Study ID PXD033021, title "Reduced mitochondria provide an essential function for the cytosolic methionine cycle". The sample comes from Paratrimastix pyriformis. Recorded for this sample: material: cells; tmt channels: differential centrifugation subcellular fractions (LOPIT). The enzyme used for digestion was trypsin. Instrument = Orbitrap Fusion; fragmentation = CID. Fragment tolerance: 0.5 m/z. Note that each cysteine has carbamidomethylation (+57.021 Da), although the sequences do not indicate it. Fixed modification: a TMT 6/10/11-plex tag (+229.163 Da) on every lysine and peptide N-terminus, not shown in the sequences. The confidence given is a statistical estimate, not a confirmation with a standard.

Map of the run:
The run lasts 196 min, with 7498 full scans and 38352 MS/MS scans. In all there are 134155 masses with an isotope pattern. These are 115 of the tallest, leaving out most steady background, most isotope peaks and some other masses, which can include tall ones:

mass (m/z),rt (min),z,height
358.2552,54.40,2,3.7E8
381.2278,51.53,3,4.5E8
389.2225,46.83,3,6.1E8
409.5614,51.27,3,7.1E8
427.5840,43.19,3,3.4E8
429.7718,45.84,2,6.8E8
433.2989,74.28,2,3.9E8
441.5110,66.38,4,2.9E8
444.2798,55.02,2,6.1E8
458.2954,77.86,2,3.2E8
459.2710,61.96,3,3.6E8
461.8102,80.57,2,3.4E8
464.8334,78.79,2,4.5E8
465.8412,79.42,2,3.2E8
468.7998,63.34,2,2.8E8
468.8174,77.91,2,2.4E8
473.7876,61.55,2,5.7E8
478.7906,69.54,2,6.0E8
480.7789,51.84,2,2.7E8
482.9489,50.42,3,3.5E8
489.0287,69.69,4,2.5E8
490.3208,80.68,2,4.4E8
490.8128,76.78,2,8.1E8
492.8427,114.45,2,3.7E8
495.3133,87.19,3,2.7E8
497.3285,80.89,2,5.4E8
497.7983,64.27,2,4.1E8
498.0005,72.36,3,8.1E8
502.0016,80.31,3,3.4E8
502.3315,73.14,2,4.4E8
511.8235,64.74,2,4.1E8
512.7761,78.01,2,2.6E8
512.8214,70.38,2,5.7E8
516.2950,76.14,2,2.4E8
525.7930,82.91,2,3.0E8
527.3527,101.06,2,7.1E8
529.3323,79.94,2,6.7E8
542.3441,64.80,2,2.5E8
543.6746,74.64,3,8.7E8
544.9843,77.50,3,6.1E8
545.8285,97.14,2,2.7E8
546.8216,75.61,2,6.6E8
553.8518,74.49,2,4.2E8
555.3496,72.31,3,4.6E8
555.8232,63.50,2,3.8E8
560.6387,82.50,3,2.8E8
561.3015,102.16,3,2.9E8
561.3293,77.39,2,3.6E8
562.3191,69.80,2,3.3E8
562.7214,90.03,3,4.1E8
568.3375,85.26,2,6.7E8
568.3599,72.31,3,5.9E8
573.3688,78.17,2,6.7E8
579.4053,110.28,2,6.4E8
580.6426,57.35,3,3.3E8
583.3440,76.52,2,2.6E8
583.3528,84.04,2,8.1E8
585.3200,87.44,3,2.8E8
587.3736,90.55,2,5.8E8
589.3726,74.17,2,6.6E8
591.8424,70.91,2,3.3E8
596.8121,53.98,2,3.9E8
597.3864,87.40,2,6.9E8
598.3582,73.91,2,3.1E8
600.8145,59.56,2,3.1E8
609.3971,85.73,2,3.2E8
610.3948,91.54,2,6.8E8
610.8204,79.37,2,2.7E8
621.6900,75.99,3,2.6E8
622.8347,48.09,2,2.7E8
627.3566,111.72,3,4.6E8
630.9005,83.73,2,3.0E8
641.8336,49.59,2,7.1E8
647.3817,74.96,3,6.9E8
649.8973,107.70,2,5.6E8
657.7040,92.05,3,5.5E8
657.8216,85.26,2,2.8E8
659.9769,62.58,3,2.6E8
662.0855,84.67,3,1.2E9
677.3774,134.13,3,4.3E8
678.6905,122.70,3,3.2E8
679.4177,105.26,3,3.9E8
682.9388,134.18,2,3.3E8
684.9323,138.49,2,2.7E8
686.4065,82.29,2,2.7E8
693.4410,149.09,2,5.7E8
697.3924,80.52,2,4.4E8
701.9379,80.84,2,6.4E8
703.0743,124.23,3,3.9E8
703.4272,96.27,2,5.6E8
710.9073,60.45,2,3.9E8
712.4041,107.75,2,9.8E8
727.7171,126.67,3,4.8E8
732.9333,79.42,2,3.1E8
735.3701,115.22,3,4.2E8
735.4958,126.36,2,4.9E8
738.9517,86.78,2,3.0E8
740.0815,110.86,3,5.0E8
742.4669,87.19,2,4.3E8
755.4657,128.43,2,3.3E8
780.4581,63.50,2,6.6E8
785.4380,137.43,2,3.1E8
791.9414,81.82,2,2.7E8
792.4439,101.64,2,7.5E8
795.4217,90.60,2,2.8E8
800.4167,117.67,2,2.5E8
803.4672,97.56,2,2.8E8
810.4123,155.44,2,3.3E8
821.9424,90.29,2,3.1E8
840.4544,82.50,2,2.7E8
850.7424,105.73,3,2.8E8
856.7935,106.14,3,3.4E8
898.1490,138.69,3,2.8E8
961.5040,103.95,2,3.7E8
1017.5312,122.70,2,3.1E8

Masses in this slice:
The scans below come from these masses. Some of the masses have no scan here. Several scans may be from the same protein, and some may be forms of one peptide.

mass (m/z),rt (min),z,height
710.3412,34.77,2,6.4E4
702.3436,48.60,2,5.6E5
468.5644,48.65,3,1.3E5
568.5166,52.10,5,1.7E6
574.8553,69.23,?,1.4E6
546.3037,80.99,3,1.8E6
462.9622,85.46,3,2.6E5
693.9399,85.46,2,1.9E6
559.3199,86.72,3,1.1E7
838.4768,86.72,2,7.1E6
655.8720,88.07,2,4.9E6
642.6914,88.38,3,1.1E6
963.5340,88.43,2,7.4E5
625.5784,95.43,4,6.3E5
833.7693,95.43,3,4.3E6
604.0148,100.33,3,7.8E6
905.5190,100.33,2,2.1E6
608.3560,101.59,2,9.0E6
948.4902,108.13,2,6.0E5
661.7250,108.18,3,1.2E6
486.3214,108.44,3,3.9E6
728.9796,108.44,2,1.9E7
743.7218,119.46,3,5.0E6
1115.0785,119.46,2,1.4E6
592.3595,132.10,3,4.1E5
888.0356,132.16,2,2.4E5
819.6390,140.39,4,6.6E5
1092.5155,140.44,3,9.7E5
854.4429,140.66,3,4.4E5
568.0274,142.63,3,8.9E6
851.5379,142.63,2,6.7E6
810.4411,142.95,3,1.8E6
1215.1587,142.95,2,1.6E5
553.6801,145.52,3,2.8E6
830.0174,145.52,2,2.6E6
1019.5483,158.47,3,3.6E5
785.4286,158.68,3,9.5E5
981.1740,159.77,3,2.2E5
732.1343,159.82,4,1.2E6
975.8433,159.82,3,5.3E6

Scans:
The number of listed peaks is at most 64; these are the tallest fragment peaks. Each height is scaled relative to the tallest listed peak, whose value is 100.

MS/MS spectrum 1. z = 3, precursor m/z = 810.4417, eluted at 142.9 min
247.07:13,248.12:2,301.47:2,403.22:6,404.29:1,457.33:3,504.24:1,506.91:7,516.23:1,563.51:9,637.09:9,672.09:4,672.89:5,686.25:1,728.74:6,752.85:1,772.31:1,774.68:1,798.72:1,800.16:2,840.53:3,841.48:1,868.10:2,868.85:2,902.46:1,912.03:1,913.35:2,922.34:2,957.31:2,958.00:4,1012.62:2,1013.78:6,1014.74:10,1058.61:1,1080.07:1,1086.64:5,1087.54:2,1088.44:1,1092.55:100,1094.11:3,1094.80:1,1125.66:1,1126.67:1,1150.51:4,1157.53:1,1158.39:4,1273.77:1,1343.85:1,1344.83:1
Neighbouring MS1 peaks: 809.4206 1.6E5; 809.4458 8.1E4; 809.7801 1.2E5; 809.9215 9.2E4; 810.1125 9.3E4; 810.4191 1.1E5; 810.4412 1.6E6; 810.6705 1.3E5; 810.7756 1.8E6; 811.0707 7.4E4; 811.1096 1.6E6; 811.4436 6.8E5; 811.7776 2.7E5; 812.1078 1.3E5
Annotation: 247.07 [y2], 403.22 [y3], 404.29 [y3 isotope], 457.33 [b7(2+)], 506.91 [b8(2+)], 563.51 [b9(2+)], 637.09 [b10(2+)], 922.34 [b16(2+)], 958.00 [b17(2+)], 1012.62 [b8], 1086.64 [y10], 1087.54 [y10 isotope], 1092.55 [b19(2+)]
Top candidate: AGQDQALVIFAPSSEVALRPM [99%]
Protein: Narbonolide/10-deoxymethynolide synthase PikA1 (PAPYR_8948, A0ABQ8U9J5)

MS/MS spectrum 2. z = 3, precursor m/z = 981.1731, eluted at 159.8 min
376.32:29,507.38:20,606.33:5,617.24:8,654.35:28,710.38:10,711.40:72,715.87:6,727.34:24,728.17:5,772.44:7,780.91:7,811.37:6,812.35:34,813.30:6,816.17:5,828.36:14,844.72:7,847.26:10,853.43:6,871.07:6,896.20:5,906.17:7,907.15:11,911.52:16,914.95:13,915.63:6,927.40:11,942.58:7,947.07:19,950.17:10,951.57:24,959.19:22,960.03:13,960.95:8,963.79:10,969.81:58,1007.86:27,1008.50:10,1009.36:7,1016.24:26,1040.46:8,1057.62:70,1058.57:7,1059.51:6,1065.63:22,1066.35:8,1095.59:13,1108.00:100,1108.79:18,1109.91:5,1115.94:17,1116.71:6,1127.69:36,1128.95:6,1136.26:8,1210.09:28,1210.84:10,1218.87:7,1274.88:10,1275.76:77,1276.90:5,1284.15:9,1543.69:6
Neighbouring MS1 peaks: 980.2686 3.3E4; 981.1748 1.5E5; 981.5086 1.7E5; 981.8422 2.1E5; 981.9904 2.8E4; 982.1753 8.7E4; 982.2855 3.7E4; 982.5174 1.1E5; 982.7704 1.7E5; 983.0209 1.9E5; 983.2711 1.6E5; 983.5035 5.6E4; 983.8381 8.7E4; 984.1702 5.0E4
Annotation: 376.32 [y1], 617.24 [b4], 710.38 [y4-17], 715.87 [b13(2+)], 727.34 [y4], 728.17 [y4 isotope], 772.44 [b14(2+)], 811.37 [y5-17], 828.36 [y5], 907.15 [b17-18(2+)], 927.40 [y6], 951.57 [b18(2+)], 1007.86 [b19(2+)], 1057.62 [b20(2+)], 1108.00 [b21(2+)], 1127.69 [b22-18(2+)], 1210.09 [b23(2+)], 1543.69 [b14]
Top candidate: GAMQPSADASLDGLESAALVTGFM[Oxidation]K [90%]
Protein: Narbonolide/10-deoxymethynolide synthase PikA1 (PAPYR_8948, A0ABQ8U9J5)

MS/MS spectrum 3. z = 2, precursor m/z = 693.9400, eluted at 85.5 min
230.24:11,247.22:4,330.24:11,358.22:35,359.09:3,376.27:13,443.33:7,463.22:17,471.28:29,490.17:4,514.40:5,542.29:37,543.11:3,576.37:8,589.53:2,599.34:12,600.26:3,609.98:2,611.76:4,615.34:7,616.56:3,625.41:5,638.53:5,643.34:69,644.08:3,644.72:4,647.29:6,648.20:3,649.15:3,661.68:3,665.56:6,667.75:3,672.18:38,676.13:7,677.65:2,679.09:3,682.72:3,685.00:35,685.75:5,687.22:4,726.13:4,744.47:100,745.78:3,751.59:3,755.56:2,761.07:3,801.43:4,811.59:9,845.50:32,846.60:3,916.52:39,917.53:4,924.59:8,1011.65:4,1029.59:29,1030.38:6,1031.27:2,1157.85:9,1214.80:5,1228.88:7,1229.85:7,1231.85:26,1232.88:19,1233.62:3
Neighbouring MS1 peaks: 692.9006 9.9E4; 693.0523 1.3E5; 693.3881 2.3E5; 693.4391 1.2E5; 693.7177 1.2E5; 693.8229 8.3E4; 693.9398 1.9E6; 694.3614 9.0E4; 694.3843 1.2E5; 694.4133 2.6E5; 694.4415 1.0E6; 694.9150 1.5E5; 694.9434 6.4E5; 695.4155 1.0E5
Annotation: 330.24 [a1], 358.22 [b1], 359.09 [b1 isotope], 376.27 [y1], 443.33 [a2], 463.22 [y2], 471.28 [b2], 514.40 [a3], 542.29 [b3], 543.11 [b3 isotope], 576.37 [y3], 615.34 [a4], 625.41 [b4-18], 643.34 [b4], 685.00 [prec-18(2+)], 744.47 [y5], 811.59 [b6], 845.50 [y6], 846.60 [y6 isotope], 916.52 [y7], 917.53 [y7 isotope], 924.59 [b7], 1029.59 [y8]
Top candidate: QLATPALSK [99%]
Protein: Narbonolide/10-deoxymethynolide synthase PikA1 (PAPYR_8948, A0ABQ8U9J5)

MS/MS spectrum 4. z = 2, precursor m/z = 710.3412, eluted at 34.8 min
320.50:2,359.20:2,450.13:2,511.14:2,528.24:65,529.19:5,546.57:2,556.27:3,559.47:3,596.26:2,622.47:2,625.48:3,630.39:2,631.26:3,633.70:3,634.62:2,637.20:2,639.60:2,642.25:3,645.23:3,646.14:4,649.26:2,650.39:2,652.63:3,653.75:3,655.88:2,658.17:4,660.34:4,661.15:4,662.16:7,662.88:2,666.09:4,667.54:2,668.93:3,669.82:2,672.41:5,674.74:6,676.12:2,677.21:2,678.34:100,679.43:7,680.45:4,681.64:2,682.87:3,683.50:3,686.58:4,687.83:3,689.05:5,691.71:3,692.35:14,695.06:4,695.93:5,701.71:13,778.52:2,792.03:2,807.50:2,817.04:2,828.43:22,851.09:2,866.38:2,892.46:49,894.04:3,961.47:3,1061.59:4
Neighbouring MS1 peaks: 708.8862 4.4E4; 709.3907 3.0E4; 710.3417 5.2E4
Annotation: 528.24 [y4], 529.19 [y4 isotope], 559.47 [b3], 625.48 [y5-18], 630.39 [b4], 701.71 [prec-18(2+)], 892.46 [b6], 1061.59 [y9]
Top candidate: EAEAM[Oxidation]DPQQR [80%]
Protein: Narbonolide/10-deoxymethynolide synthase PikA1 (PAPYR_8948, A0ABQ8U9J5), if the peptide is right

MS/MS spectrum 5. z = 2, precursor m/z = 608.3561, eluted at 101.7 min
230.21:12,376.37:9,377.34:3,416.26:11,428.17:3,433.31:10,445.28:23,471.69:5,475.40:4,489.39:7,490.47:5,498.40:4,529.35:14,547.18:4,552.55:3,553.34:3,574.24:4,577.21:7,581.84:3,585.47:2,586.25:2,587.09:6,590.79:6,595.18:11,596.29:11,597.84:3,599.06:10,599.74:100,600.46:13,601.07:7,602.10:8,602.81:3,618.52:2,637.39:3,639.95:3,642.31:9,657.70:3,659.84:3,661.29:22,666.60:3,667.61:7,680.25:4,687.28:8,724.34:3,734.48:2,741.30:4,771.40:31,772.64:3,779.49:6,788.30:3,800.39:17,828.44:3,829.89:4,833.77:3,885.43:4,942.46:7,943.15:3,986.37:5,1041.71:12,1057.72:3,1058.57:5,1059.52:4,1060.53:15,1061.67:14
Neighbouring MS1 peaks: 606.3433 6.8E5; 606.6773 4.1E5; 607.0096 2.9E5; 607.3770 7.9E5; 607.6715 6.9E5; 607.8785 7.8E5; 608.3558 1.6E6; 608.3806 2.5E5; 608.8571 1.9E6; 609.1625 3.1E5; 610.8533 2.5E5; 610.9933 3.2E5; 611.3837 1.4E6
Annotation: 416.26 [b1], 428.17 [y4-17], 445.28 [y4], 529.35 [b2], 574.24 [y5], 599.74 [prec-18(2+)], 642.31 [b3], 687.28 [y6], 771.40 [b4], 800.39 [y7], 885.43 [b5], 942.46 [b6], 1041.71 [b7]
Top candidate: WLLENGVR [99%]
Protein: Narbonolide/10-deoxymethynolide synthase PikA1 (PAPYR_8948, A0ABQ8U9J5)

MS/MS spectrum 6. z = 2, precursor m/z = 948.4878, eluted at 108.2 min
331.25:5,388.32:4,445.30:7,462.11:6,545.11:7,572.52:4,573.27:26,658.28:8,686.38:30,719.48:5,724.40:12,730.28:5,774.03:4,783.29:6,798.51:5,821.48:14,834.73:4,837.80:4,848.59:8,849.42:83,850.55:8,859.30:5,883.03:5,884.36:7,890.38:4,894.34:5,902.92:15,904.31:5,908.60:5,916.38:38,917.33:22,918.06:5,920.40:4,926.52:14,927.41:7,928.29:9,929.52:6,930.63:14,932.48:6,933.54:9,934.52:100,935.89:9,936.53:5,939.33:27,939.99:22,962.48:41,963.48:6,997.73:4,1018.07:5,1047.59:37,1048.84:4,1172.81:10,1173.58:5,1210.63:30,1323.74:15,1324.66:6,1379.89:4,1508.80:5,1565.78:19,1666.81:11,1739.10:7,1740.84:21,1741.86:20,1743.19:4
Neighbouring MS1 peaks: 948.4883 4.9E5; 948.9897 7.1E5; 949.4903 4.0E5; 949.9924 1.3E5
Annotation: 331.25 [b1], 388.32 [b2], 445.30 [b3], 573.27 [b4], 686.38 [b5], 724.40 [y6], 821.48 [a6], 849.42 [b6], 850.55 [b6 isotope], 934.52 [y8], 939.33 [prec-18(2+)], 962.48 [b7], 963.48 [b7 isotope], 1047.59 [y9], 1172.81 [b9], 1210.63 [y10], 1323.74 [y11], 1324.66 [y11 isotope], 1508.80 [y13], 1565.78 [y14]
Top candidate: TGGQLYLPLSCNGMR [99%]
Protein: Narbonolide/10-deoxymethynolide synthase PikA1 (PAPYR_8948, A0ABQ8U9J5)

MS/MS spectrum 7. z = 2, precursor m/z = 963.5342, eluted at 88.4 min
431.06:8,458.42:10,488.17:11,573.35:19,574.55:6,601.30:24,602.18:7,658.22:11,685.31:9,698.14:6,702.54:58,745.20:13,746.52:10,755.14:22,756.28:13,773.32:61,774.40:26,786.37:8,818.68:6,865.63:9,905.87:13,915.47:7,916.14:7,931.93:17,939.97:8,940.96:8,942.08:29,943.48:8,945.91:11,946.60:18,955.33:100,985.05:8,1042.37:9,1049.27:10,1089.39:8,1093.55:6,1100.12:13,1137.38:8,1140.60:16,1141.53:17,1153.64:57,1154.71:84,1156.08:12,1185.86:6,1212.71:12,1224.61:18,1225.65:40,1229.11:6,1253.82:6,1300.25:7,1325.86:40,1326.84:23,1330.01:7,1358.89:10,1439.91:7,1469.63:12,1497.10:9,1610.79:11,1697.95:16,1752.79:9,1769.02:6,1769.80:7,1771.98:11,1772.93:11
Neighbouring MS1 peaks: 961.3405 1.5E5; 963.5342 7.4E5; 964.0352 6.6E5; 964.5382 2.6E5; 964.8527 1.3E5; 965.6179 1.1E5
Annotation: 431.06 [b2], 458.42 [y4], 488.17 [b3], 573.35 [a4], 601.30 [b4], 602.18 [b4 isotope], 685.31 [b5-17], 702.54 [b5], 773.32 [b6], 774.40 [b6 isotope], 786.37 [y7], 955.33 [prec-17(2+)], 1140.60 [b10], 1153.64 [y11], 1224.61 [y12], 1325.86 [y13], 1326.84 [y13 isotope], 1610.79 [a15]
Top candidate: SNGLTAPNGVAQEAVIR [99%]
Protein: Narbonolide/10-deoxymethynolide synthase PikA1 (PAPYR_8948, A0ABQ8U9J5)

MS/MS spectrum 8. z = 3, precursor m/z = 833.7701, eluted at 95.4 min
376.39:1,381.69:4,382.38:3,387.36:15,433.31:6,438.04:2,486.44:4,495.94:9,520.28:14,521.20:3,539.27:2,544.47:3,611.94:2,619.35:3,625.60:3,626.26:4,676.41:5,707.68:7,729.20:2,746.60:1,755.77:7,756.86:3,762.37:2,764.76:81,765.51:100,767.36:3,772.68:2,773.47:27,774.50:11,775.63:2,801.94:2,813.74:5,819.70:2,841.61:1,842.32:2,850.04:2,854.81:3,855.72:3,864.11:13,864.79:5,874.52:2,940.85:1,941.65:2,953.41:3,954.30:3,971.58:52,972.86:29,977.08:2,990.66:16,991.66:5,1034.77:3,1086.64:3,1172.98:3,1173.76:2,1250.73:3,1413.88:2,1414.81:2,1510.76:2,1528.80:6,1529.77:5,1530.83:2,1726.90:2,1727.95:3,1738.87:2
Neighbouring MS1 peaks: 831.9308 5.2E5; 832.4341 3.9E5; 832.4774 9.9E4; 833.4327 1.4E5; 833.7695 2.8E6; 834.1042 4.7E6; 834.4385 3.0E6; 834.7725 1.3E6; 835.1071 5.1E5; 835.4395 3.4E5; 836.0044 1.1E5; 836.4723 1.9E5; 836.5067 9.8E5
Annotation: 381.69 [b4(2+)], 387.36 [y6(2+)], 433.31 [y2], 486.44 [y8(2+)], 495.94 [b6(2+)], 520.28 [y3], 521.20 [y3 isotope], 676.41 [y5], 762.37 [b4], 764.76 [b10(2+)], 773.47 [y6], 774.50 [y6 isotope], 864.11 [b12(2+)], 874.52 [y7], 971.58 [y8], 990.66 [b15(2+) or b6], 1086.64 [y9], 1250.73 [b8], 1510.76 [b10-18], 1528.80 [b10], 1529.77 [b10 isotope], 1726.90 [b12]
Top candidate: NRFDVEPYYDPTPGVSGK [99%]
Protein: Narbonolide/10-deoxymethynolide synthase PikA1 (PAPYR_8948, A0ABQ8U9J5)

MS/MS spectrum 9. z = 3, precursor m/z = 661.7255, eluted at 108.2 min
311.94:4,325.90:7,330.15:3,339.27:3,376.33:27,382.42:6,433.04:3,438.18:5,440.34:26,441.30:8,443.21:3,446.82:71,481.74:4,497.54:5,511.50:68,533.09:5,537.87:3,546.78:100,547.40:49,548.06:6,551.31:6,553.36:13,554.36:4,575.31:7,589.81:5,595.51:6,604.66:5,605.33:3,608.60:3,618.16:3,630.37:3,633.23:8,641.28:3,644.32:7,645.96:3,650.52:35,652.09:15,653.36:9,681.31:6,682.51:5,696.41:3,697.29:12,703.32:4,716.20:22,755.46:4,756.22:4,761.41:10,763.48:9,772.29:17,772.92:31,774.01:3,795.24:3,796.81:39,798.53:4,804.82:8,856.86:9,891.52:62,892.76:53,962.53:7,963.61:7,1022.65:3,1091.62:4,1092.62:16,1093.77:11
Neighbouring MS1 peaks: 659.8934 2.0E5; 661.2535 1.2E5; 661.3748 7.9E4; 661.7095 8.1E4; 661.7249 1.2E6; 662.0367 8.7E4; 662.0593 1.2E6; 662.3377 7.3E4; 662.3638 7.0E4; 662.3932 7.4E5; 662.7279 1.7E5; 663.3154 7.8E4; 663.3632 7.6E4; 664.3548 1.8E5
Annotation: 438.18 [b2], 440.34 [y4], 441.30 [y4 isotope], 481.74 [y9(2+)], 511.50 [b7(2+)], 546.78 [b8(2+) or y10(2+)], 551.31 [b3], 553.36 [y5], 554.36 [y5 isotope], 595.51 [b9(2+)], 650.52 [b4], 652.09 [b10(2+)], 716.20 [b11(2+)], 763.48 [b5], 772.92 [b12(2+)], 856.86 [b14(2+)], 891.52 [y8], 962.53 [y9], 1091.62 [y10], 1092.62 [b8], 1093.77 [b8 isotope]
Top candidate: AHIVLEEAPLQLPAPR [99%]
Protein: Narbonolide/10-deoxymethynolide synthase PikA1 (PAPYR_8948, A0ABQ8U9J5)

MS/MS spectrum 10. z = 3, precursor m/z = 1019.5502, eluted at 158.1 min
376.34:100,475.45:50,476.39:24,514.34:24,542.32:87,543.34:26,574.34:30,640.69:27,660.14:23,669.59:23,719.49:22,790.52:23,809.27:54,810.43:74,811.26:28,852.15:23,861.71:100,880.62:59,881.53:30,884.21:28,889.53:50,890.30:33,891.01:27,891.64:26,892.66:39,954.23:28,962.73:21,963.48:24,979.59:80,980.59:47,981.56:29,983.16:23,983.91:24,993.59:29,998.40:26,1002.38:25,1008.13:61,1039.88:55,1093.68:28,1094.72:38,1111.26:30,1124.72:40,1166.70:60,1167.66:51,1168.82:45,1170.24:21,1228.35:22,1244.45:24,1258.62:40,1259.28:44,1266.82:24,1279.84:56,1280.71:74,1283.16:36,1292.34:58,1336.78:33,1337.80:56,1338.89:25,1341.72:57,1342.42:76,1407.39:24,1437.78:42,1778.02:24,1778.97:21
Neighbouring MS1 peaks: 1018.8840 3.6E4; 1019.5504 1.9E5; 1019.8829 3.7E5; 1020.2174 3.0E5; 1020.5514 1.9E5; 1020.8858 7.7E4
Annotation: 376.34 [y1], 475.45 [y2], 514.34 [a4], 542.32 [b4], 543.34 [b4 isotope], 574.34 [y3], 719.49 [y12(2+)], 790.52 [y5], 810.43 [b14(2+)], 852.15 [y14-18(2+)], 880.62 [b8], 881.53 [b8 isotope], 889.53 [y15(2+)], 891.64 [y6], 962.73 [y7], 979.59 [b9], 980.59 [b9 isotope], 1039.88 [y17(2+)], 1093.68 [b10], 1124.72 [y19(2+)], 1166.70 [y9], 1167.66 [y9 isotope], 1258.62 [y22(2+)], 1279.84 [b11], 1336.78 [b12], 1437.78 [y12], 1778.02 [y15], 1778.97 [y15 isotope]
Top candidate: AAGLPGIAVNWGPWGDVGM[Oxidation]ATSEVVK [99%]
Protein: Narbonolide/10-deoxymethynolide synthase PikA1 (PAPYR_8948, A0ABQ8U9J5)

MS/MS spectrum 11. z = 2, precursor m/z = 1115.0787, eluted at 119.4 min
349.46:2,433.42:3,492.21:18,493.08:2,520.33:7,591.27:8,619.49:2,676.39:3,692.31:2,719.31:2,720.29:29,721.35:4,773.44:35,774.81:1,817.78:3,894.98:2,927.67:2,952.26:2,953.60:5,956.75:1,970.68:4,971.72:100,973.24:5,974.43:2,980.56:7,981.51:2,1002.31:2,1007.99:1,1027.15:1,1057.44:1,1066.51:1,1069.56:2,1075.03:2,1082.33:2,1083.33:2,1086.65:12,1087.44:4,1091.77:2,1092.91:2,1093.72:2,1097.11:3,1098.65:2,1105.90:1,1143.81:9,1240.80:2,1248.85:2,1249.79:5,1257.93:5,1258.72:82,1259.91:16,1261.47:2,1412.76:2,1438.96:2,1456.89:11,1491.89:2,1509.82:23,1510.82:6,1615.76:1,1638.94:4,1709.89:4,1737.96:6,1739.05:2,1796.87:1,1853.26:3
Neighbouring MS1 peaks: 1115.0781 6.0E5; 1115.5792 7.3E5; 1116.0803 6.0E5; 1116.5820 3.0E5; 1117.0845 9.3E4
Against scan 8, this peptide measures about 270.15 Da lighter. The peaks in common include that scan's y2, y3, y5, y6, y8 and y9. Shifted by that mass: scan 8's b4 to 492.21 (b2 here), b8 to 980.56 (b6 here), b10 to 1258.72 (b8 here), b12 to 1456.89 (b10 here).
Annotation: 433.42 [y2], 492.21 [b2], 493.08 [b2 isotope], 520.33 [y3], 591.27 [b3], 619.49 [y4], 676.39 [y5], 692.31 [a4], 720.29 [b4], 721.35 [b4 isotope], 773.44 [y6], 953.60 [y8-18], 971.72 [y8], 980.56 [b6], 981.51 [b6 isotope], 1086.65 [y9], 1143.81 [b7], 1249.79 [y10], 1258.72 [b8], 1259.91 [b8 isotope], 1456.89 [b10], 1509.82 [y12], 1510.82 [y12 isotope], 1638.94 [y13], 1709.89 [b13], 1737.96 [y14], 1739.05 [y14 isotope]
Top candidate: FDVEPYYDPTPGVSGK [99%]
Protein: Narbonolide/10-deoxymethynolide synthase PikA1 (PAPYR_8948, A0ABQ8U9J5)

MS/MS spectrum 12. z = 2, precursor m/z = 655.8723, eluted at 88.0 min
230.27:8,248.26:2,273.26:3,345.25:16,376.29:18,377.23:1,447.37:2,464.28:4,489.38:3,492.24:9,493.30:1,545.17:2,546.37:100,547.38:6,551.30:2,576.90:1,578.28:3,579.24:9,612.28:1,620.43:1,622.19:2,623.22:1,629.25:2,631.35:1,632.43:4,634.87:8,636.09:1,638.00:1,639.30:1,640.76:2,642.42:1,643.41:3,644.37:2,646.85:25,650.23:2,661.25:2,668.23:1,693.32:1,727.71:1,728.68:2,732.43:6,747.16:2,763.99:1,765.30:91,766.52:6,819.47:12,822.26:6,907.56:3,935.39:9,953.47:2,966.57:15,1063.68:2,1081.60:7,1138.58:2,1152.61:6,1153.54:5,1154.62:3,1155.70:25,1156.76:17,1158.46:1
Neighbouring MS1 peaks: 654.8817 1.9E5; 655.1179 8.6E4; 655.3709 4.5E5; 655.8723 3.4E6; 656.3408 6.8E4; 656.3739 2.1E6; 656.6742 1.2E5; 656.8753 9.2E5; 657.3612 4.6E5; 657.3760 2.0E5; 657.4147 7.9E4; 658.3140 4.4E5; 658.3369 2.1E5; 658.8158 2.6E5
Annotation: 345.25 [b1], 376.29 [y1], 377.23 [y1 isotope], 464.28 [a2], 489.38 [y2], 492.24 [b2], 493.30 [b2 isotope], 546.37 [y3], 547.38 [y3 isotope], 579.24 [b3], 632.43 [b4-18], 643.41 [y4-18], 646.85 [prec-18(2+)], 661.25 [y4], 732.43 [y5], 765.30 [b5], 819.47 [y6], 822.26 [b6], 907.56 [a7], 935.39 [b7], 966.57 [y7]
Top candidate: DFSADGLK [99%]
Protein: Narbonolide/10-deoxymethynolide synthase PikA1 (PAPYR_8948, A0ABQ8U9J5)

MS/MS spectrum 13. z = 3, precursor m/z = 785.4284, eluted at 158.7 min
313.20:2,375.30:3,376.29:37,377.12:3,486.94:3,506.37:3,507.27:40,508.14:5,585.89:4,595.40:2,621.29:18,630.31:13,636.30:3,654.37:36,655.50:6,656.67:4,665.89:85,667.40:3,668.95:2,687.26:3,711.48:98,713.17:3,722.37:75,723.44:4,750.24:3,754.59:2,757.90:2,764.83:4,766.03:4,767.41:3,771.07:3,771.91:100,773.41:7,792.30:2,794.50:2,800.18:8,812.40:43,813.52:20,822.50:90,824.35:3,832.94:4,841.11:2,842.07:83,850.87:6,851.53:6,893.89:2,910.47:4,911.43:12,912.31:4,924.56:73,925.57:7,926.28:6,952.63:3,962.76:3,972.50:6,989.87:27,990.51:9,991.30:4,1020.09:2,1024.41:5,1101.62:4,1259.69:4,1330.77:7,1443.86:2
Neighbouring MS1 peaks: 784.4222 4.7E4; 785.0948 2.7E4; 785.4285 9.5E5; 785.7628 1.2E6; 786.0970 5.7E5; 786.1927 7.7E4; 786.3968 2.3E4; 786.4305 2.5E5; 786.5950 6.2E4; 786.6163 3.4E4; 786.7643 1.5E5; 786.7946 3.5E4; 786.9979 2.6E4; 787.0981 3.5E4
Annotation: 376.29 [y1], 377.12 [y1 isotope], 507.27 [y2], 508.14 [y2 isotope], 585.89 [b10-18(2+)], 621.29 [b11-18(2+)], 630.31 [b11(2+)], 654.37 [y3], 655.50 [y3 isotope], 665.89 [b12(2+)], 687.26 [b5], 711.48 [y4], 722.37 [b13(2+)], 771.91 [b14(2+)], 794.50 [y5-18], 812.40 [y5], 813.52 [y5 isotope], 822.50 [b15(2+)], 842.07 [b16-18(2+)], 911.43 [y6], 912.31 [y6 isotope], 924.56 [b17(2+)], 972.50 [b8], 989.87 [b18(2+)], 1101.62 [b9], 1259.69 [b11], 1330.77 [b12], 1443.86 [b13]
Top candidate: ADASLDGLESAALVTGFMK [99%]
Protein: Narbonolide/10-deoxymethynolide synthase PikA1 (PAPYR_8948, A0ABQ8U9J5)

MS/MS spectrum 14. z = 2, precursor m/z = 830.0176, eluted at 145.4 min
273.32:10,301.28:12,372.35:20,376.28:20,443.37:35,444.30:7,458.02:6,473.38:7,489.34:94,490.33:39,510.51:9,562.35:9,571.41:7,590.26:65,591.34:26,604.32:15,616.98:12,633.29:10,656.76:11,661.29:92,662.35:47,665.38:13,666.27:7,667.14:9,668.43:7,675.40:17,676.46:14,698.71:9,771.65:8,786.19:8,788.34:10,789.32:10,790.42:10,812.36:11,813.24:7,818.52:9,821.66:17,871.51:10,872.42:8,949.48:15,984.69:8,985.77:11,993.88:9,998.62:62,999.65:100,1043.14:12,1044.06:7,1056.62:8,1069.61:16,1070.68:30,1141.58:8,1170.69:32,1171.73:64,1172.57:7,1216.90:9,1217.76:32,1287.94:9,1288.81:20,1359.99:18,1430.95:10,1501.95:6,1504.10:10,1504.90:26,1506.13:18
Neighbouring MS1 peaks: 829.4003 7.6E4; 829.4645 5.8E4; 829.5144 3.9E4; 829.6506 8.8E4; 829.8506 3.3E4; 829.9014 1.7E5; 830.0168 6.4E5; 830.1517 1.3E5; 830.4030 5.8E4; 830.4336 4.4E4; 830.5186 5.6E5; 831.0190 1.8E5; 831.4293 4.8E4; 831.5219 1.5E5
Annotation: 273.32 [a1], 301.28 [b1], 372.35 [b2], 376.28 [y1], 443.37 [b3], 444.30 [b3 isotope], 489.34 [y2], 490.33 [y2 isotope], 562.35 [a4], 590.26 [b4], 591.34 [b4 isotope], 604.32 [y3], 633.29 [a5], 661.29 [b5], 662.35 [b5 isotope], 675.40 [y4], 788.34 [y5], 871.51 [b7], 984.69 [b8], 998.62 [y7], 1069.61 [y8], 1170.69 [b10]
Top candidate: AAAFAPLLADLK [99%]
Protein: Narbonolide/10-deoxymethynolide synthase PikA1 (PAPYR_8948, A0ABQ8U9J5)

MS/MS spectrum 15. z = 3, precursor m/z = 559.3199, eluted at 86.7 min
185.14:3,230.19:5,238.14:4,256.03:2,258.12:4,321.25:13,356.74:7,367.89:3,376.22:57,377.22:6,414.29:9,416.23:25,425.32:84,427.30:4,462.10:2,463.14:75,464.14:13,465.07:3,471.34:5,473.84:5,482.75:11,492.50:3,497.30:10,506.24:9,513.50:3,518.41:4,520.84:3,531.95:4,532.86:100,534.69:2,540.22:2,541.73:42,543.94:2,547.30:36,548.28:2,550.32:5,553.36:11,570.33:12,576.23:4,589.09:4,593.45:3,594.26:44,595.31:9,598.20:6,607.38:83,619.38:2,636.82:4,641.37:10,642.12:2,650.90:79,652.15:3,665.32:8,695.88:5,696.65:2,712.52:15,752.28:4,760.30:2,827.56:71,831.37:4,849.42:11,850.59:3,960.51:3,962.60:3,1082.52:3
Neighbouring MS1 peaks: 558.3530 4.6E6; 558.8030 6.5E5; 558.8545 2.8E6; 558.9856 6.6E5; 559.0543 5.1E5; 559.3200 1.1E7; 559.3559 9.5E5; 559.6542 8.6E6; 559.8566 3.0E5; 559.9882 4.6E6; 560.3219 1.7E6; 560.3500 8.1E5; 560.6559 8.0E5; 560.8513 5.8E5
Annotation: 321.25 [b5(2+)], 356.74 [b6(2+)], 376.22 [y1], 377.22 [y1 isotope], 414.29 [b7(2+)], 416.23 [y6-18(2+)], 425.32 [y6(2+)], 463.14 [y2 or b8(2+)], 471.34 [b3], 482.75 [y7(2+)], 497.30 [b9-18(2+)], 506.24 [b9(2+)], 518.41 [y8(2+)], 532.86 [b10-18(2+)], 541.73 [b10(2+)], 553.36 [prec-18(3+)], 570.33 [b4], 594.26 [y3], 595.31 [y3 isotope], 607.38 [b11(2+)], 641.37 [b5], 650.90 [b12(2+)], 665.32 [y4], 712.52 [b6], 752.28 [y5], 827.56 [b7], 831.37 [y6-18], 849.42 [y6], 850.59 [y6 isotope], 1082.52 [b10]
Top candidate: AAVVAADPSAMSK [99%]
Protein: Narbonolide/10-deoxymethynolide synthase PikA1 (PAPYR_8948, A0ABQ8U9J5)

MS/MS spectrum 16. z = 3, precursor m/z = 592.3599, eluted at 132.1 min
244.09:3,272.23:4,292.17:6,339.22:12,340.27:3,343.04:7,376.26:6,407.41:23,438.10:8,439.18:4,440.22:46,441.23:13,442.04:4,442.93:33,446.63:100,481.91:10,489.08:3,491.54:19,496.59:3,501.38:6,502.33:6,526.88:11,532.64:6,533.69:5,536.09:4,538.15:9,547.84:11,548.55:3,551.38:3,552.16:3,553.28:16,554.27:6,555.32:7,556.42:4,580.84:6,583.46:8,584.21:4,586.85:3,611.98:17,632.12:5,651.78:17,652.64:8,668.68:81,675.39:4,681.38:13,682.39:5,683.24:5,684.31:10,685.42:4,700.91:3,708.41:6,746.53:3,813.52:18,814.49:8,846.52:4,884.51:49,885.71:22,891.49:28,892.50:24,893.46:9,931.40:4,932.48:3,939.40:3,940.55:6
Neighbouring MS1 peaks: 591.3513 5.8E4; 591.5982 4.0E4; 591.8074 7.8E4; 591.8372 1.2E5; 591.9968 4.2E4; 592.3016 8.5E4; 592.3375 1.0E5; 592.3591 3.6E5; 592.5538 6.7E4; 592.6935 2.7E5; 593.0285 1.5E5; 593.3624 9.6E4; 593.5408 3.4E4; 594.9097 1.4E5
Against scan 9, this peptide measures about 208.10 Da lighter. The peaks in common include scan 9's y4, y5, y8 and y9(2+). Moved by the same mass, divided by the ion's charge: that scan's b5 to 555.32 (b3 here), b7(2+) to 407.41 (b5(2+) here), b8 to 884.51 (b6 here), b9(2+) to 491.54 (b7(2+) here), b10(2+) to 547.84 (b8(2+) here).
Annotation: 272.23 [y2], 407.41 [b5(2+)], 440.22 [y4], 441.23 [y4 isotope], 442.93 [b6(2+)], 446.63 [y8(2+)], 481.91 [y9(2+)], 491.54 [b7(2+)], 547.84 [b8(2+)], 553.28 [y5], 554.27 [y5 isotope], 555.32 [b3], 611.98 [b9(2+)], 668.68 [b10(2+)], 681.38 [y6], 682.39 [y6 isotope], 684.31 [b4], 685.42 [b4 isotope], 813.52 [b5], 814.49 [b5 isotope], 884.51 [b6], 885.71 [b6 isotope], 891.49 [y8]
Top candidate: IVLEEAPLQLPAPR [99%]
Protein: Narbonolide/10-deoxymethynolide synthase PikA1 (PAPYR_8948, A0ABQ8U9J5)

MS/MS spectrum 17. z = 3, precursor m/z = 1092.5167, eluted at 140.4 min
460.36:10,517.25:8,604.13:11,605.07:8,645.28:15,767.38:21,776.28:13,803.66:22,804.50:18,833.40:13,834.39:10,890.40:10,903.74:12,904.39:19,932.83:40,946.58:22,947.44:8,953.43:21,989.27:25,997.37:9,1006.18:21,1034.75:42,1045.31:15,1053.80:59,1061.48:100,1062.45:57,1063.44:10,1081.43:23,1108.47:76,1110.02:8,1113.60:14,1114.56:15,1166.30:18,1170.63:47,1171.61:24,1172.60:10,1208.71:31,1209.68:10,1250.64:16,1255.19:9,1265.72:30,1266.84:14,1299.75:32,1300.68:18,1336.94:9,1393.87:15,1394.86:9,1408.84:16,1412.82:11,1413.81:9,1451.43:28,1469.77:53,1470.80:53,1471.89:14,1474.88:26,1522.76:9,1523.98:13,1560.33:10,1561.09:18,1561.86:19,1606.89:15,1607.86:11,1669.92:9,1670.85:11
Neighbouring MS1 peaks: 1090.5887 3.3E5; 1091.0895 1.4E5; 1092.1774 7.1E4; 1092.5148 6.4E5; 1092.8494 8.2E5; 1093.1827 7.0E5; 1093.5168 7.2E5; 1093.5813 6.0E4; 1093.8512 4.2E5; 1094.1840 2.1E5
Annotation: 460.36 [b2], 517.25 [b3], 645.28 [b4], 767.38 [y4], 833.40 [b6], 932.83 [b15(2+)], 946.58 [b7], 947.44 [b7 isotope], 953.43 [y5], 989.27 [b16(2+)], 1006.18 [y14(2+)], 1034.75 [y15(2+)], 1053.80 [b17(2+)], 1061.48 [b8], 1062.45 [b8 isotope], 1108.47 [y16(2+)], 1113.60 [y6], 1170.63 [y7], 1171.61 [y7 isotope], 1208.71 [b9], 1209.68 [b9 isotope], 1250.64 [y19(2+)], 1255.19 [b20(2+)], 1265.72 [b10], 1266.84 [b10 isotope], 1299.75 [y8], 1300.68 [y8 isotope], 1336.94 [b21(2+)], 1393.87 [b22(2+)], 1408.84 [y22(2+)], 1412.82 [y9], 1413.81 [y9 isotope], 1469.77 [y10], 1470.80 [y10 isotope], 1522.76 [b12], 1606.89 [y11], 1607.86 [y11 isotope], 1669.92 [b13], 1670.85 [b13 isotope]
Top candidate: VMGQMGIDFGPCFHGLEGCWYNNK [99%]
Protein: Narbonolide/10-deoxymethynolide synthase PikA1 (PAPYR_8948, A0ABQ8U9J5)

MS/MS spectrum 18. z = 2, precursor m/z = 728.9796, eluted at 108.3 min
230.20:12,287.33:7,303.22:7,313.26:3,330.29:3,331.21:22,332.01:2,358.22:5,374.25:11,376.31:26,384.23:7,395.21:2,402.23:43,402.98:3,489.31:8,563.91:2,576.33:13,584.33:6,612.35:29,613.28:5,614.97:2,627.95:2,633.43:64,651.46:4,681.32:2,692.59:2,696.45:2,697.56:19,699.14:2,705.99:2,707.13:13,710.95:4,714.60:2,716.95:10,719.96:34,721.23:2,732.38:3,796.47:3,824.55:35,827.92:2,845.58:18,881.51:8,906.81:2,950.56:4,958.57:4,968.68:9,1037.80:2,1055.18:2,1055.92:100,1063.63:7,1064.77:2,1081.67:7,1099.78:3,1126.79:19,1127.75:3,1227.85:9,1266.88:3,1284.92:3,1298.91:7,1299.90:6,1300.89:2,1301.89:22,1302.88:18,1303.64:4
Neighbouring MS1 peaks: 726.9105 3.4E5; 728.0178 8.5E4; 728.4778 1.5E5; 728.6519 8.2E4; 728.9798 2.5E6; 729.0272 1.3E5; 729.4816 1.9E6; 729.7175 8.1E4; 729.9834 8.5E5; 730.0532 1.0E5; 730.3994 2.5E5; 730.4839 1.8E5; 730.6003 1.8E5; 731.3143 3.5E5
Annotation: 303.22 [a1], 331.21 [b1], 358.22 [y1-18], 374.25 [a2], 376.31 [y1], 384.23 [b2-18], 402.23 [b2], 489.31 [y2], 563.91 [y9(2+)], 576.33 [y3], 584.33 [a4], 612.35 [b4], 613.28 [b4 isotope], 633.43 [y4], 697.56 [a5], 714.60 [y5-18], 719.96 [prec-18(2+)], 732.38 [y5], 824.55 [b6], 845.58 [y6], 881.51 [b7], 950.56 [b8-18], 958.57 [y7], 968.68 [b8], 1055.92 [y8], 1063.63 [b9-18], 1064.77 [b9-18 isotope], 1081.67 [b9], 1126.79 [y9], 1127.75 [y9 isotope]
Top candidate: TAPLLVGSIK [99%]
Protein: Narbonolide/10-deoxymethynolide synthase PikA1 (PAPYR_8948, A0ABQ8U9J5)

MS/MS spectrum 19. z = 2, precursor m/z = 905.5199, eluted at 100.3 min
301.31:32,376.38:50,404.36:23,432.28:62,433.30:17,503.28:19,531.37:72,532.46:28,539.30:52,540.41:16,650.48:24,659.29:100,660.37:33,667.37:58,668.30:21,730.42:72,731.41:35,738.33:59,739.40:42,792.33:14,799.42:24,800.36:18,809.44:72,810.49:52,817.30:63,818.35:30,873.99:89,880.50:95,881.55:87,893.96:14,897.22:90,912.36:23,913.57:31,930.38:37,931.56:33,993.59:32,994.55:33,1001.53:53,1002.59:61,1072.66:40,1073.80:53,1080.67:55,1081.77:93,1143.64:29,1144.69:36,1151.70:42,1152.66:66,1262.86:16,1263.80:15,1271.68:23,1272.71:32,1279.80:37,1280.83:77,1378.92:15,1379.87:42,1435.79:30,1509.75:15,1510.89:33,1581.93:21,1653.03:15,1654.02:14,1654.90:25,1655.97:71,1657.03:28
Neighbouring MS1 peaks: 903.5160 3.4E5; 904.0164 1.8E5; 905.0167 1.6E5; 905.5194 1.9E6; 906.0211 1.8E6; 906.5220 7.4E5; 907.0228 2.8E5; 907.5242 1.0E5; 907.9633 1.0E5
Annotation: 301.31 [b1], 376.38 [y1], 404.36 [a2], 432.28 [b2], 433.30 [b2 isotope], 503.28 [a3], 531.37 [b3], 532.46 [b3 isotope], 539.30 [y2], 540.41 [y2 isotope], 650.48 [y3-17], 659.29 [b4], 660.37 [b4 isotope], 667.37 [y3], 668.30 [y3 isotope], 730.42 [b5], 731.41 [b5 isotope], 738.33 [y4], 792.33 [y5-17], 799.42 [b6-18], 809.44 [y5], 817.30 [b6], 818.35 [b6 isotope], 880.50 [y6], 912.36 [b7-18], 930.38 [b7], 993.59 [y7], 1001.53 [b8], 1072.66 [b9], 1080.67 [y8], 1143.64 [b10], 1151.70 [y9], 1271.68 [b11], 1279.80 [y10], 1378.92 [y11], 1509.75 [y12]
Top candidate: AMVQASIAAAQYK [99%]
Protein: Narbonolide/10-deoxymethynolide synthase PikA1 (PAPYR_8948, A0ABQ8U9J5)

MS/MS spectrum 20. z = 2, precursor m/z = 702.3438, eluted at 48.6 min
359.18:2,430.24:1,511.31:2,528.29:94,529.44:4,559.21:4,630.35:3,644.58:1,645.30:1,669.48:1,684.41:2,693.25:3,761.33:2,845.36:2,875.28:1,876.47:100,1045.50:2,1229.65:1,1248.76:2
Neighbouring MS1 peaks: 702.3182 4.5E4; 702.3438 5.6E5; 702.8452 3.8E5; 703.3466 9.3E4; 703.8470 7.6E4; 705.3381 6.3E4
Annotation: 359.18 [b1], 430.24 [b2], 511.31 [y4-17], 528.29 [y4], 529.44 [y4 isotope], 559.21 [b3], 630.35 [b4], 693.25 [prec-18(2+)], 761.33 [b5], 845.36 [y7], 876.47 [b6], 1229.65 [b9]
Top candidate: EAEAMDPQQR [99%]
Protein: Narbonolide/10-deoxymethynolide synthase PikA1 (PAPYR_8948, A0ABQ8U9J5)

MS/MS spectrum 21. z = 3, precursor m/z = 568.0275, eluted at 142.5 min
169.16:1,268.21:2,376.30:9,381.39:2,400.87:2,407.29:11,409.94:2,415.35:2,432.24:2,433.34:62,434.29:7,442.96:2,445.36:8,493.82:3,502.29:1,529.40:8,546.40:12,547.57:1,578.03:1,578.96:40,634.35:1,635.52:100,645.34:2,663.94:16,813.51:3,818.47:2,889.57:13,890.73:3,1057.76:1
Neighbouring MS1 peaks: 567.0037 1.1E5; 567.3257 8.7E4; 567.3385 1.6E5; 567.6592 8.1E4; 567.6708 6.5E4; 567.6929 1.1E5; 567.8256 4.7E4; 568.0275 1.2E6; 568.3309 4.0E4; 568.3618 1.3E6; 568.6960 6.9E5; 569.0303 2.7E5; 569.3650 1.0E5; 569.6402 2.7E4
Annotation: 376.30 [y1], 407.29 [y6(2+)], 433.34 [y2], 434.29 [y2 isotope], 445.36 [b6(2+)], 493.82 [b7(2+)], 529.40 [b8(2+) or y3-17], 546.40 [y3], 547.57 [y3 isotope], 578.96 [b9(2+)], 635.52 [b10(2+)], 645.34 [y4], 813.51 [y6], 818.47 [b5], 889.57 [b6], 890.73 [b6 isotope]
Top candidate: FLQSLAPAVLGK [99%]
Protein: Narbonolide/10-deoxymethynolide synthase PikA1 (PAPYR_8948, A0ABQ8U9J5)

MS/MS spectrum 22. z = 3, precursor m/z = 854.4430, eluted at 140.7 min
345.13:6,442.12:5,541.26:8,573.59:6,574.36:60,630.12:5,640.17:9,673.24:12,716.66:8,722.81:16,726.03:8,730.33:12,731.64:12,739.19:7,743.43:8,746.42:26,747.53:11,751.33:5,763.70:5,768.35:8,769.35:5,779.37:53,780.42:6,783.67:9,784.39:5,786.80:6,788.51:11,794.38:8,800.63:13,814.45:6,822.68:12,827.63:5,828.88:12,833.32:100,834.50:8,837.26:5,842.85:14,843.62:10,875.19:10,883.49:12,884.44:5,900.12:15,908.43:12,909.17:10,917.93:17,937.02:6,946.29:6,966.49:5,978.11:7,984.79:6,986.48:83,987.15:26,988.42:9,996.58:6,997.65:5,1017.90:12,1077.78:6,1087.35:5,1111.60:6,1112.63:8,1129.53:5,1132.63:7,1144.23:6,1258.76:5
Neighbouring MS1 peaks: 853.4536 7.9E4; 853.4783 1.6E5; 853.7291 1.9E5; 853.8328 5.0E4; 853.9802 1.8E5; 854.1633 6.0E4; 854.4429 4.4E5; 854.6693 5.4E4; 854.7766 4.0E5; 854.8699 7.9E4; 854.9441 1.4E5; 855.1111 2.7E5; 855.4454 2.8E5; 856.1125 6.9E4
Annotation: 345.13 [b1], 541.26 [b3], 640.17 [b4], 726.03 [y11(2+)], 746.42 [y6], 747.53 [y6 isotope], 751.33 [b5-17], 768.35 [b5], 769.35 [b5 isotope], 783.67 [y12(2+)], 883.49 [y7], 884.44 [y7 isotope], 908.43 [b13(2+)], 996.58 [b7], 997.65 [b7 isotope], 1111.60 [b8], 1258.76 [b9]
Top candidate: DPVVQIDDFCLM[Oxidation]HPLFLTR [99%]
Protein: Narbonolide/10-deoxymethynolide synthase PikA1 (PAPYR_8948, A0ABQ8U9J5)

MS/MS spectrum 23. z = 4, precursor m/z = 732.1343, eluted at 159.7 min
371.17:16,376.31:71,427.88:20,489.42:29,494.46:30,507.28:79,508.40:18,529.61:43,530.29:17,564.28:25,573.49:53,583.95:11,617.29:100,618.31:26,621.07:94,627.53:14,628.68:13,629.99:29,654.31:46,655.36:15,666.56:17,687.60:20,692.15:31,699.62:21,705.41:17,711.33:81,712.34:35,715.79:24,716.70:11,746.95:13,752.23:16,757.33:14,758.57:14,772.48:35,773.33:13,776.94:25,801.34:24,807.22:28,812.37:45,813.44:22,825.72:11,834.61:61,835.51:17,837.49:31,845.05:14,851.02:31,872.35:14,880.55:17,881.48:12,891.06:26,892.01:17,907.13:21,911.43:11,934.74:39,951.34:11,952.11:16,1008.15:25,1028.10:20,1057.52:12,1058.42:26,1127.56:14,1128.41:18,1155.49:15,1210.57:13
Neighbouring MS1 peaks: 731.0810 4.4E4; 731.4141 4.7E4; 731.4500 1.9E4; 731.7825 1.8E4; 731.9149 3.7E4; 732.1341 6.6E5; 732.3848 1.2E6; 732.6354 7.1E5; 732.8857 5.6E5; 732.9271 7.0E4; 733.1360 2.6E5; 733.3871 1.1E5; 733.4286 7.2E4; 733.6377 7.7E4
Compared with scan 2, this peptide measures about 15.99 Da lighter. Recurring here: that scan's b4, b13(2+), b14(2+), b18(2+), b19(2+), b20(2+) and y1. Moved by the same mass: scan 2's y4 to 711.33, y5 to 812.37, y6 to 911.43.
Annotation: 376.31 [y1], 507.28 [y2], 508.40 [y2 isotope], 583.95 [y9(2+)], 617.29 [b4], 618.31 [b4 isotope], 627.53 [y10(2+)], 654.31 [y3], 655.36 [y3 isotope], 687.60 [b12(2+)], 711.33 [y4], 712.34 [y4 isotope], 715.79 [b13(2+)], 772.48 [b14(2+)], 776.94 [y13(2+)], 801.34 [b6], 812.37 [y5], 813.44 [y5 isotope], 834.61 [y14(2+)], 872.35 [b7], 880.55 [b16(2+)], 891.06 [y15(2+)], 911.43 [y6], 934.74 [y16(2+)], 951.34 [b18(2+)], 1008.15 [b19(2+)], 1057.52 [b20(2+)], 1058.42 [b9], 1127.56 [b22-18(2+) or b10-18]
Top candidate: GAMQPSADASLDGLESAALVTGFMK [99%]
Protein: Narbonolide/10-deoxymethynolide synthase PikA1 (PAPYR_8948, A0ABQ8U9J5)

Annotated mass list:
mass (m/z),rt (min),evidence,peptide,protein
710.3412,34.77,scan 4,EAEAM[Oxidation]DPQQR (uncertain),"Narbonolide/10-deoxymethynolide synthase PikA1 (A0ABQ8U9J5), if the peptide is right"
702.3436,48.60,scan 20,EAEAMDPQQR,Narbonolide/10-deoxymethynolide synthase PikA1 (A0ABQ8U9J5)
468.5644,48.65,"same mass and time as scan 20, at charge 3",EAEAMDPQQR,Narbonolide/10-deoxymethynolide synthase PikA1 (A0ABQ8U9J5)
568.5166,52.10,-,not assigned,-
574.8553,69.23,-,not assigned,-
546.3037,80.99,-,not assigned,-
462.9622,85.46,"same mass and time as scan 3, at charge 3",QLATPALSK,Narbonolide/10-deoxymethynolide synthase PikA1 (A0ABQ8U9J5)
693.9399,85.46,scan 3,QLATPALSK,Narbonolide/10-deoxymethynolide synthase PikA1 (A0ABQ8U9J5)
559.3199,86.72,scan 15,AAVVAADPSAMSK,Narbonolide/10-deoxymethynolide synthase PikA1 (A0ABQ8U9J5)
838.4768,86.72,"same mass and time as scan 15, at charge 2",AAVVAADPSAMSK,Narbonolide/10-deoxymethynolide synthase PikA1 (A0ABQ8U9J5)
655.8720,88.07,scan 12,DFSADGLK,Narbonolide/10-deoxymethynolide synthase PikA1 (A0ABQ8U9J5)
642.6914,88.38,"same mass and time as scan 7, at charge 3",SNGLTAPNGVAQEAVIR,Narbonolide/10-deoxymethynolide synthase PikA1 (A0ABQ8U9J5)
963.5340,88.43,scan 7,SNGLTAPNGVAQEAVIR,Narbonolide/10-deoxymethynolide synthase PikA1 (A0ABQ8U9J5)
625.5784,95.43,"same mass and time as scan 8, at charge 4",NRFDVEPYYDPTPGVSGK,Narbonolide/10-deoxymethynolide synthase PikA1 (A0ABQ8U9J5)
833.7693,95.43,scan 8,NRFDVEPYYDPTPGVSGK,Narbonolide/10-deoxymethynolide synthase PikA1 (A0ABQ8U9J5)
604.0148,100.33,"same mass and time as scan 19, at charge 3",AMVQASIAAAQYK,Narbonolide/10-deoxymethynolide synthase PikA1 (A0ABQ8U9J5)
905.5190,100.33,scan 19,AMVQASIAAAQYK,Narbonolide/10-deoxymethynolide synthase PikA1 (A0ABQ8U9J5)
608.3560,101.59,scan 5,WLLENGVR,Narbonolide/10-deoxymethynolide synthase PikA1 (A0ABQ8U9J5)
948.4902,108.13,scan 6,TGGQLYLPLSCNGMR,Narbonolide/10-deoxymethynolide synthase PikA1 (A0ABQ8U9J5)
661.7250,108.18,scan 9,AHIVLEEAPLQLPAPR,Narbonolide/10-deoxymethynolide synthase PikA1 (A0ABQ8U9J5)
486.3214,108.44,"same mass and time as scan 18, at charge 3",TAPLLVGSIK,Narbonolide/10-deoxymethynolide synthase PikA1 (A0ABQ8U9J5)
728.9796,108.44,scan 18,TAPLLVGSIK,Narbonolide/10-deoxymethynolide synthase PikA1 (A0ABQ8U9J5)
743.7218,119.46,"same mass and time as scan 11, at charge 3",FDVEPYYDPTPGVSGK,Narbonolide/10-deoxymethynolide synthase PikA1 (A0ABQ8U9J5)
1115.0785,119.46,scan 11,FDVEPYYDPTPGVSGK,Narbonolide/10-deoxymethynolide synthase PikA1 (A0ABQ8U9J5)
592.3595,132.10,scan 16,IVLEEAPLQLPAPR,Narbonolide/10-deoxymethynolide synthase PikA1 (A0ABQ8U9J5)
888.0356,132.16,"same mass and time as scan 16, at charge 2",IVLEEAPLQLPAPR,Narbonolide/10-deoxymethynolide synthase PikA1 (A0ABQ8U9J5)
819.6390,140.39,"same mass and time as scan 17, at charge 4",VMGQMGIDFGPCFHGLEGCWYNNK,Narbonolide/10-deoxymethynolide synthase PikA1 (A0ABQ8U9J5)
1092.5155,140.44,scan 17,VMGQMGIDFGPCFHGLEGCWYNNK,Narbonolide/10-deoxymethynolide synthase PikA1 (A0ABQ8U9J5)
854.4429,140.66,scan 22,DPVVQIDDFCLM[Oxidation]HPLFLTR,Narbonolide/10-deoxymethynolide synthase PikA1 (A0ABQ8U9J5)
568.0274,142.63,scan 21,FLQSLAPAVLGK,Narbonolide/10-deoxymethynolide synthase PikA1 (A0ABQ8U9J5)
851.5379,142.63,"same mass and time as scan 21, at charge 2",FLQSLAPAVLGK,Narbonolide/10-deoxymethynolide synthase PikA1 (A0ABQ8U9J5)
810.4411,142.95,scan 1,AGQDQALVIFAPSSEVALRPM,Narbonolide/10-deoxymethynolide synthase PikA1 (A0ABQ8U9J5)
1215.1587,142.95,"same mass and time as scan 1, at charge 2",AGQDQALVIFAPSSEVALRPM,Narbonolide/10-deoxymethynolide synthase PikA1 (A0ABQ8U9J5)
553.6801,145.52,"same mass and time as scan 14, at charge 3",AAAFAPLLADLK,Narbonolide/10-deoxymethynolide synthase PikA1 (A0ABQ8U9J5)
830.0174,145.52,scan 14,AAAFAPLLADLK,Narbonolide/10-deoxymethynolide synthase PikA1 (A0ABQ8U9J5)
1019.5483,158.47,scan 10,AAGLPGIAVNWGPWGDVGM[Oxidation]ATSEVVK,Narbonolide/10-deoxymethynolide synthase PikA1 (A0ABQ8U9J5)
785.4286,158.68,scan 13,ADASLDGLESAALVTGFMK,Narbonolide/10-deoxymethynolide synthase PikA1 (A0ABQ8U9J5)
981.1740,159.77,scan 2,GAMQPSADASLDGLESAALVTGFM[Oxidation]K,Narbonolide/10-deoxymethynolide synthase PikA1 (A0ABQ8U9J5)
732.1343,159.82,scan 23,GAMQPSADASLDGLESAALVTGFMK,Narbonolide/10-deoxymethynolide synthase PikA1 (A0ABQ8U9J5)
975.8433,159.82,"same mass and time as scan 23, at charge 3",GAMQPSADASLDGLESAALVTGFMK,Narbonolide/10-deoxymethynolide synthase PikA1 (A0ABQ8U9J5)

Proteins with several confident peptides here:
- Scans 1, 2, 3, 5, 6, 7, 8, 9, 10, 11, 12, 13, 14, 15, 16, 17, 18, 19, 20, 21, 22 and 23: 21 peptides of Narbonolide/10-deoxymethynolide synthase PikA1 (PAPYR_8948, A0ABQ8U9J5). These scans cover residues 13044-13068, 13091-13102, 13314-13339, 13383-13394, 13687-13704, 13730-13739, 13921-13937, 13981-13990, 14069-14092, 14153-14165, 14635-14653, 14735-14758, 14803-14817, 14875-14887, 14911-14931, 14935-14943 and 15179-15186 of its 17079 residues. Scan 4 may belong here too.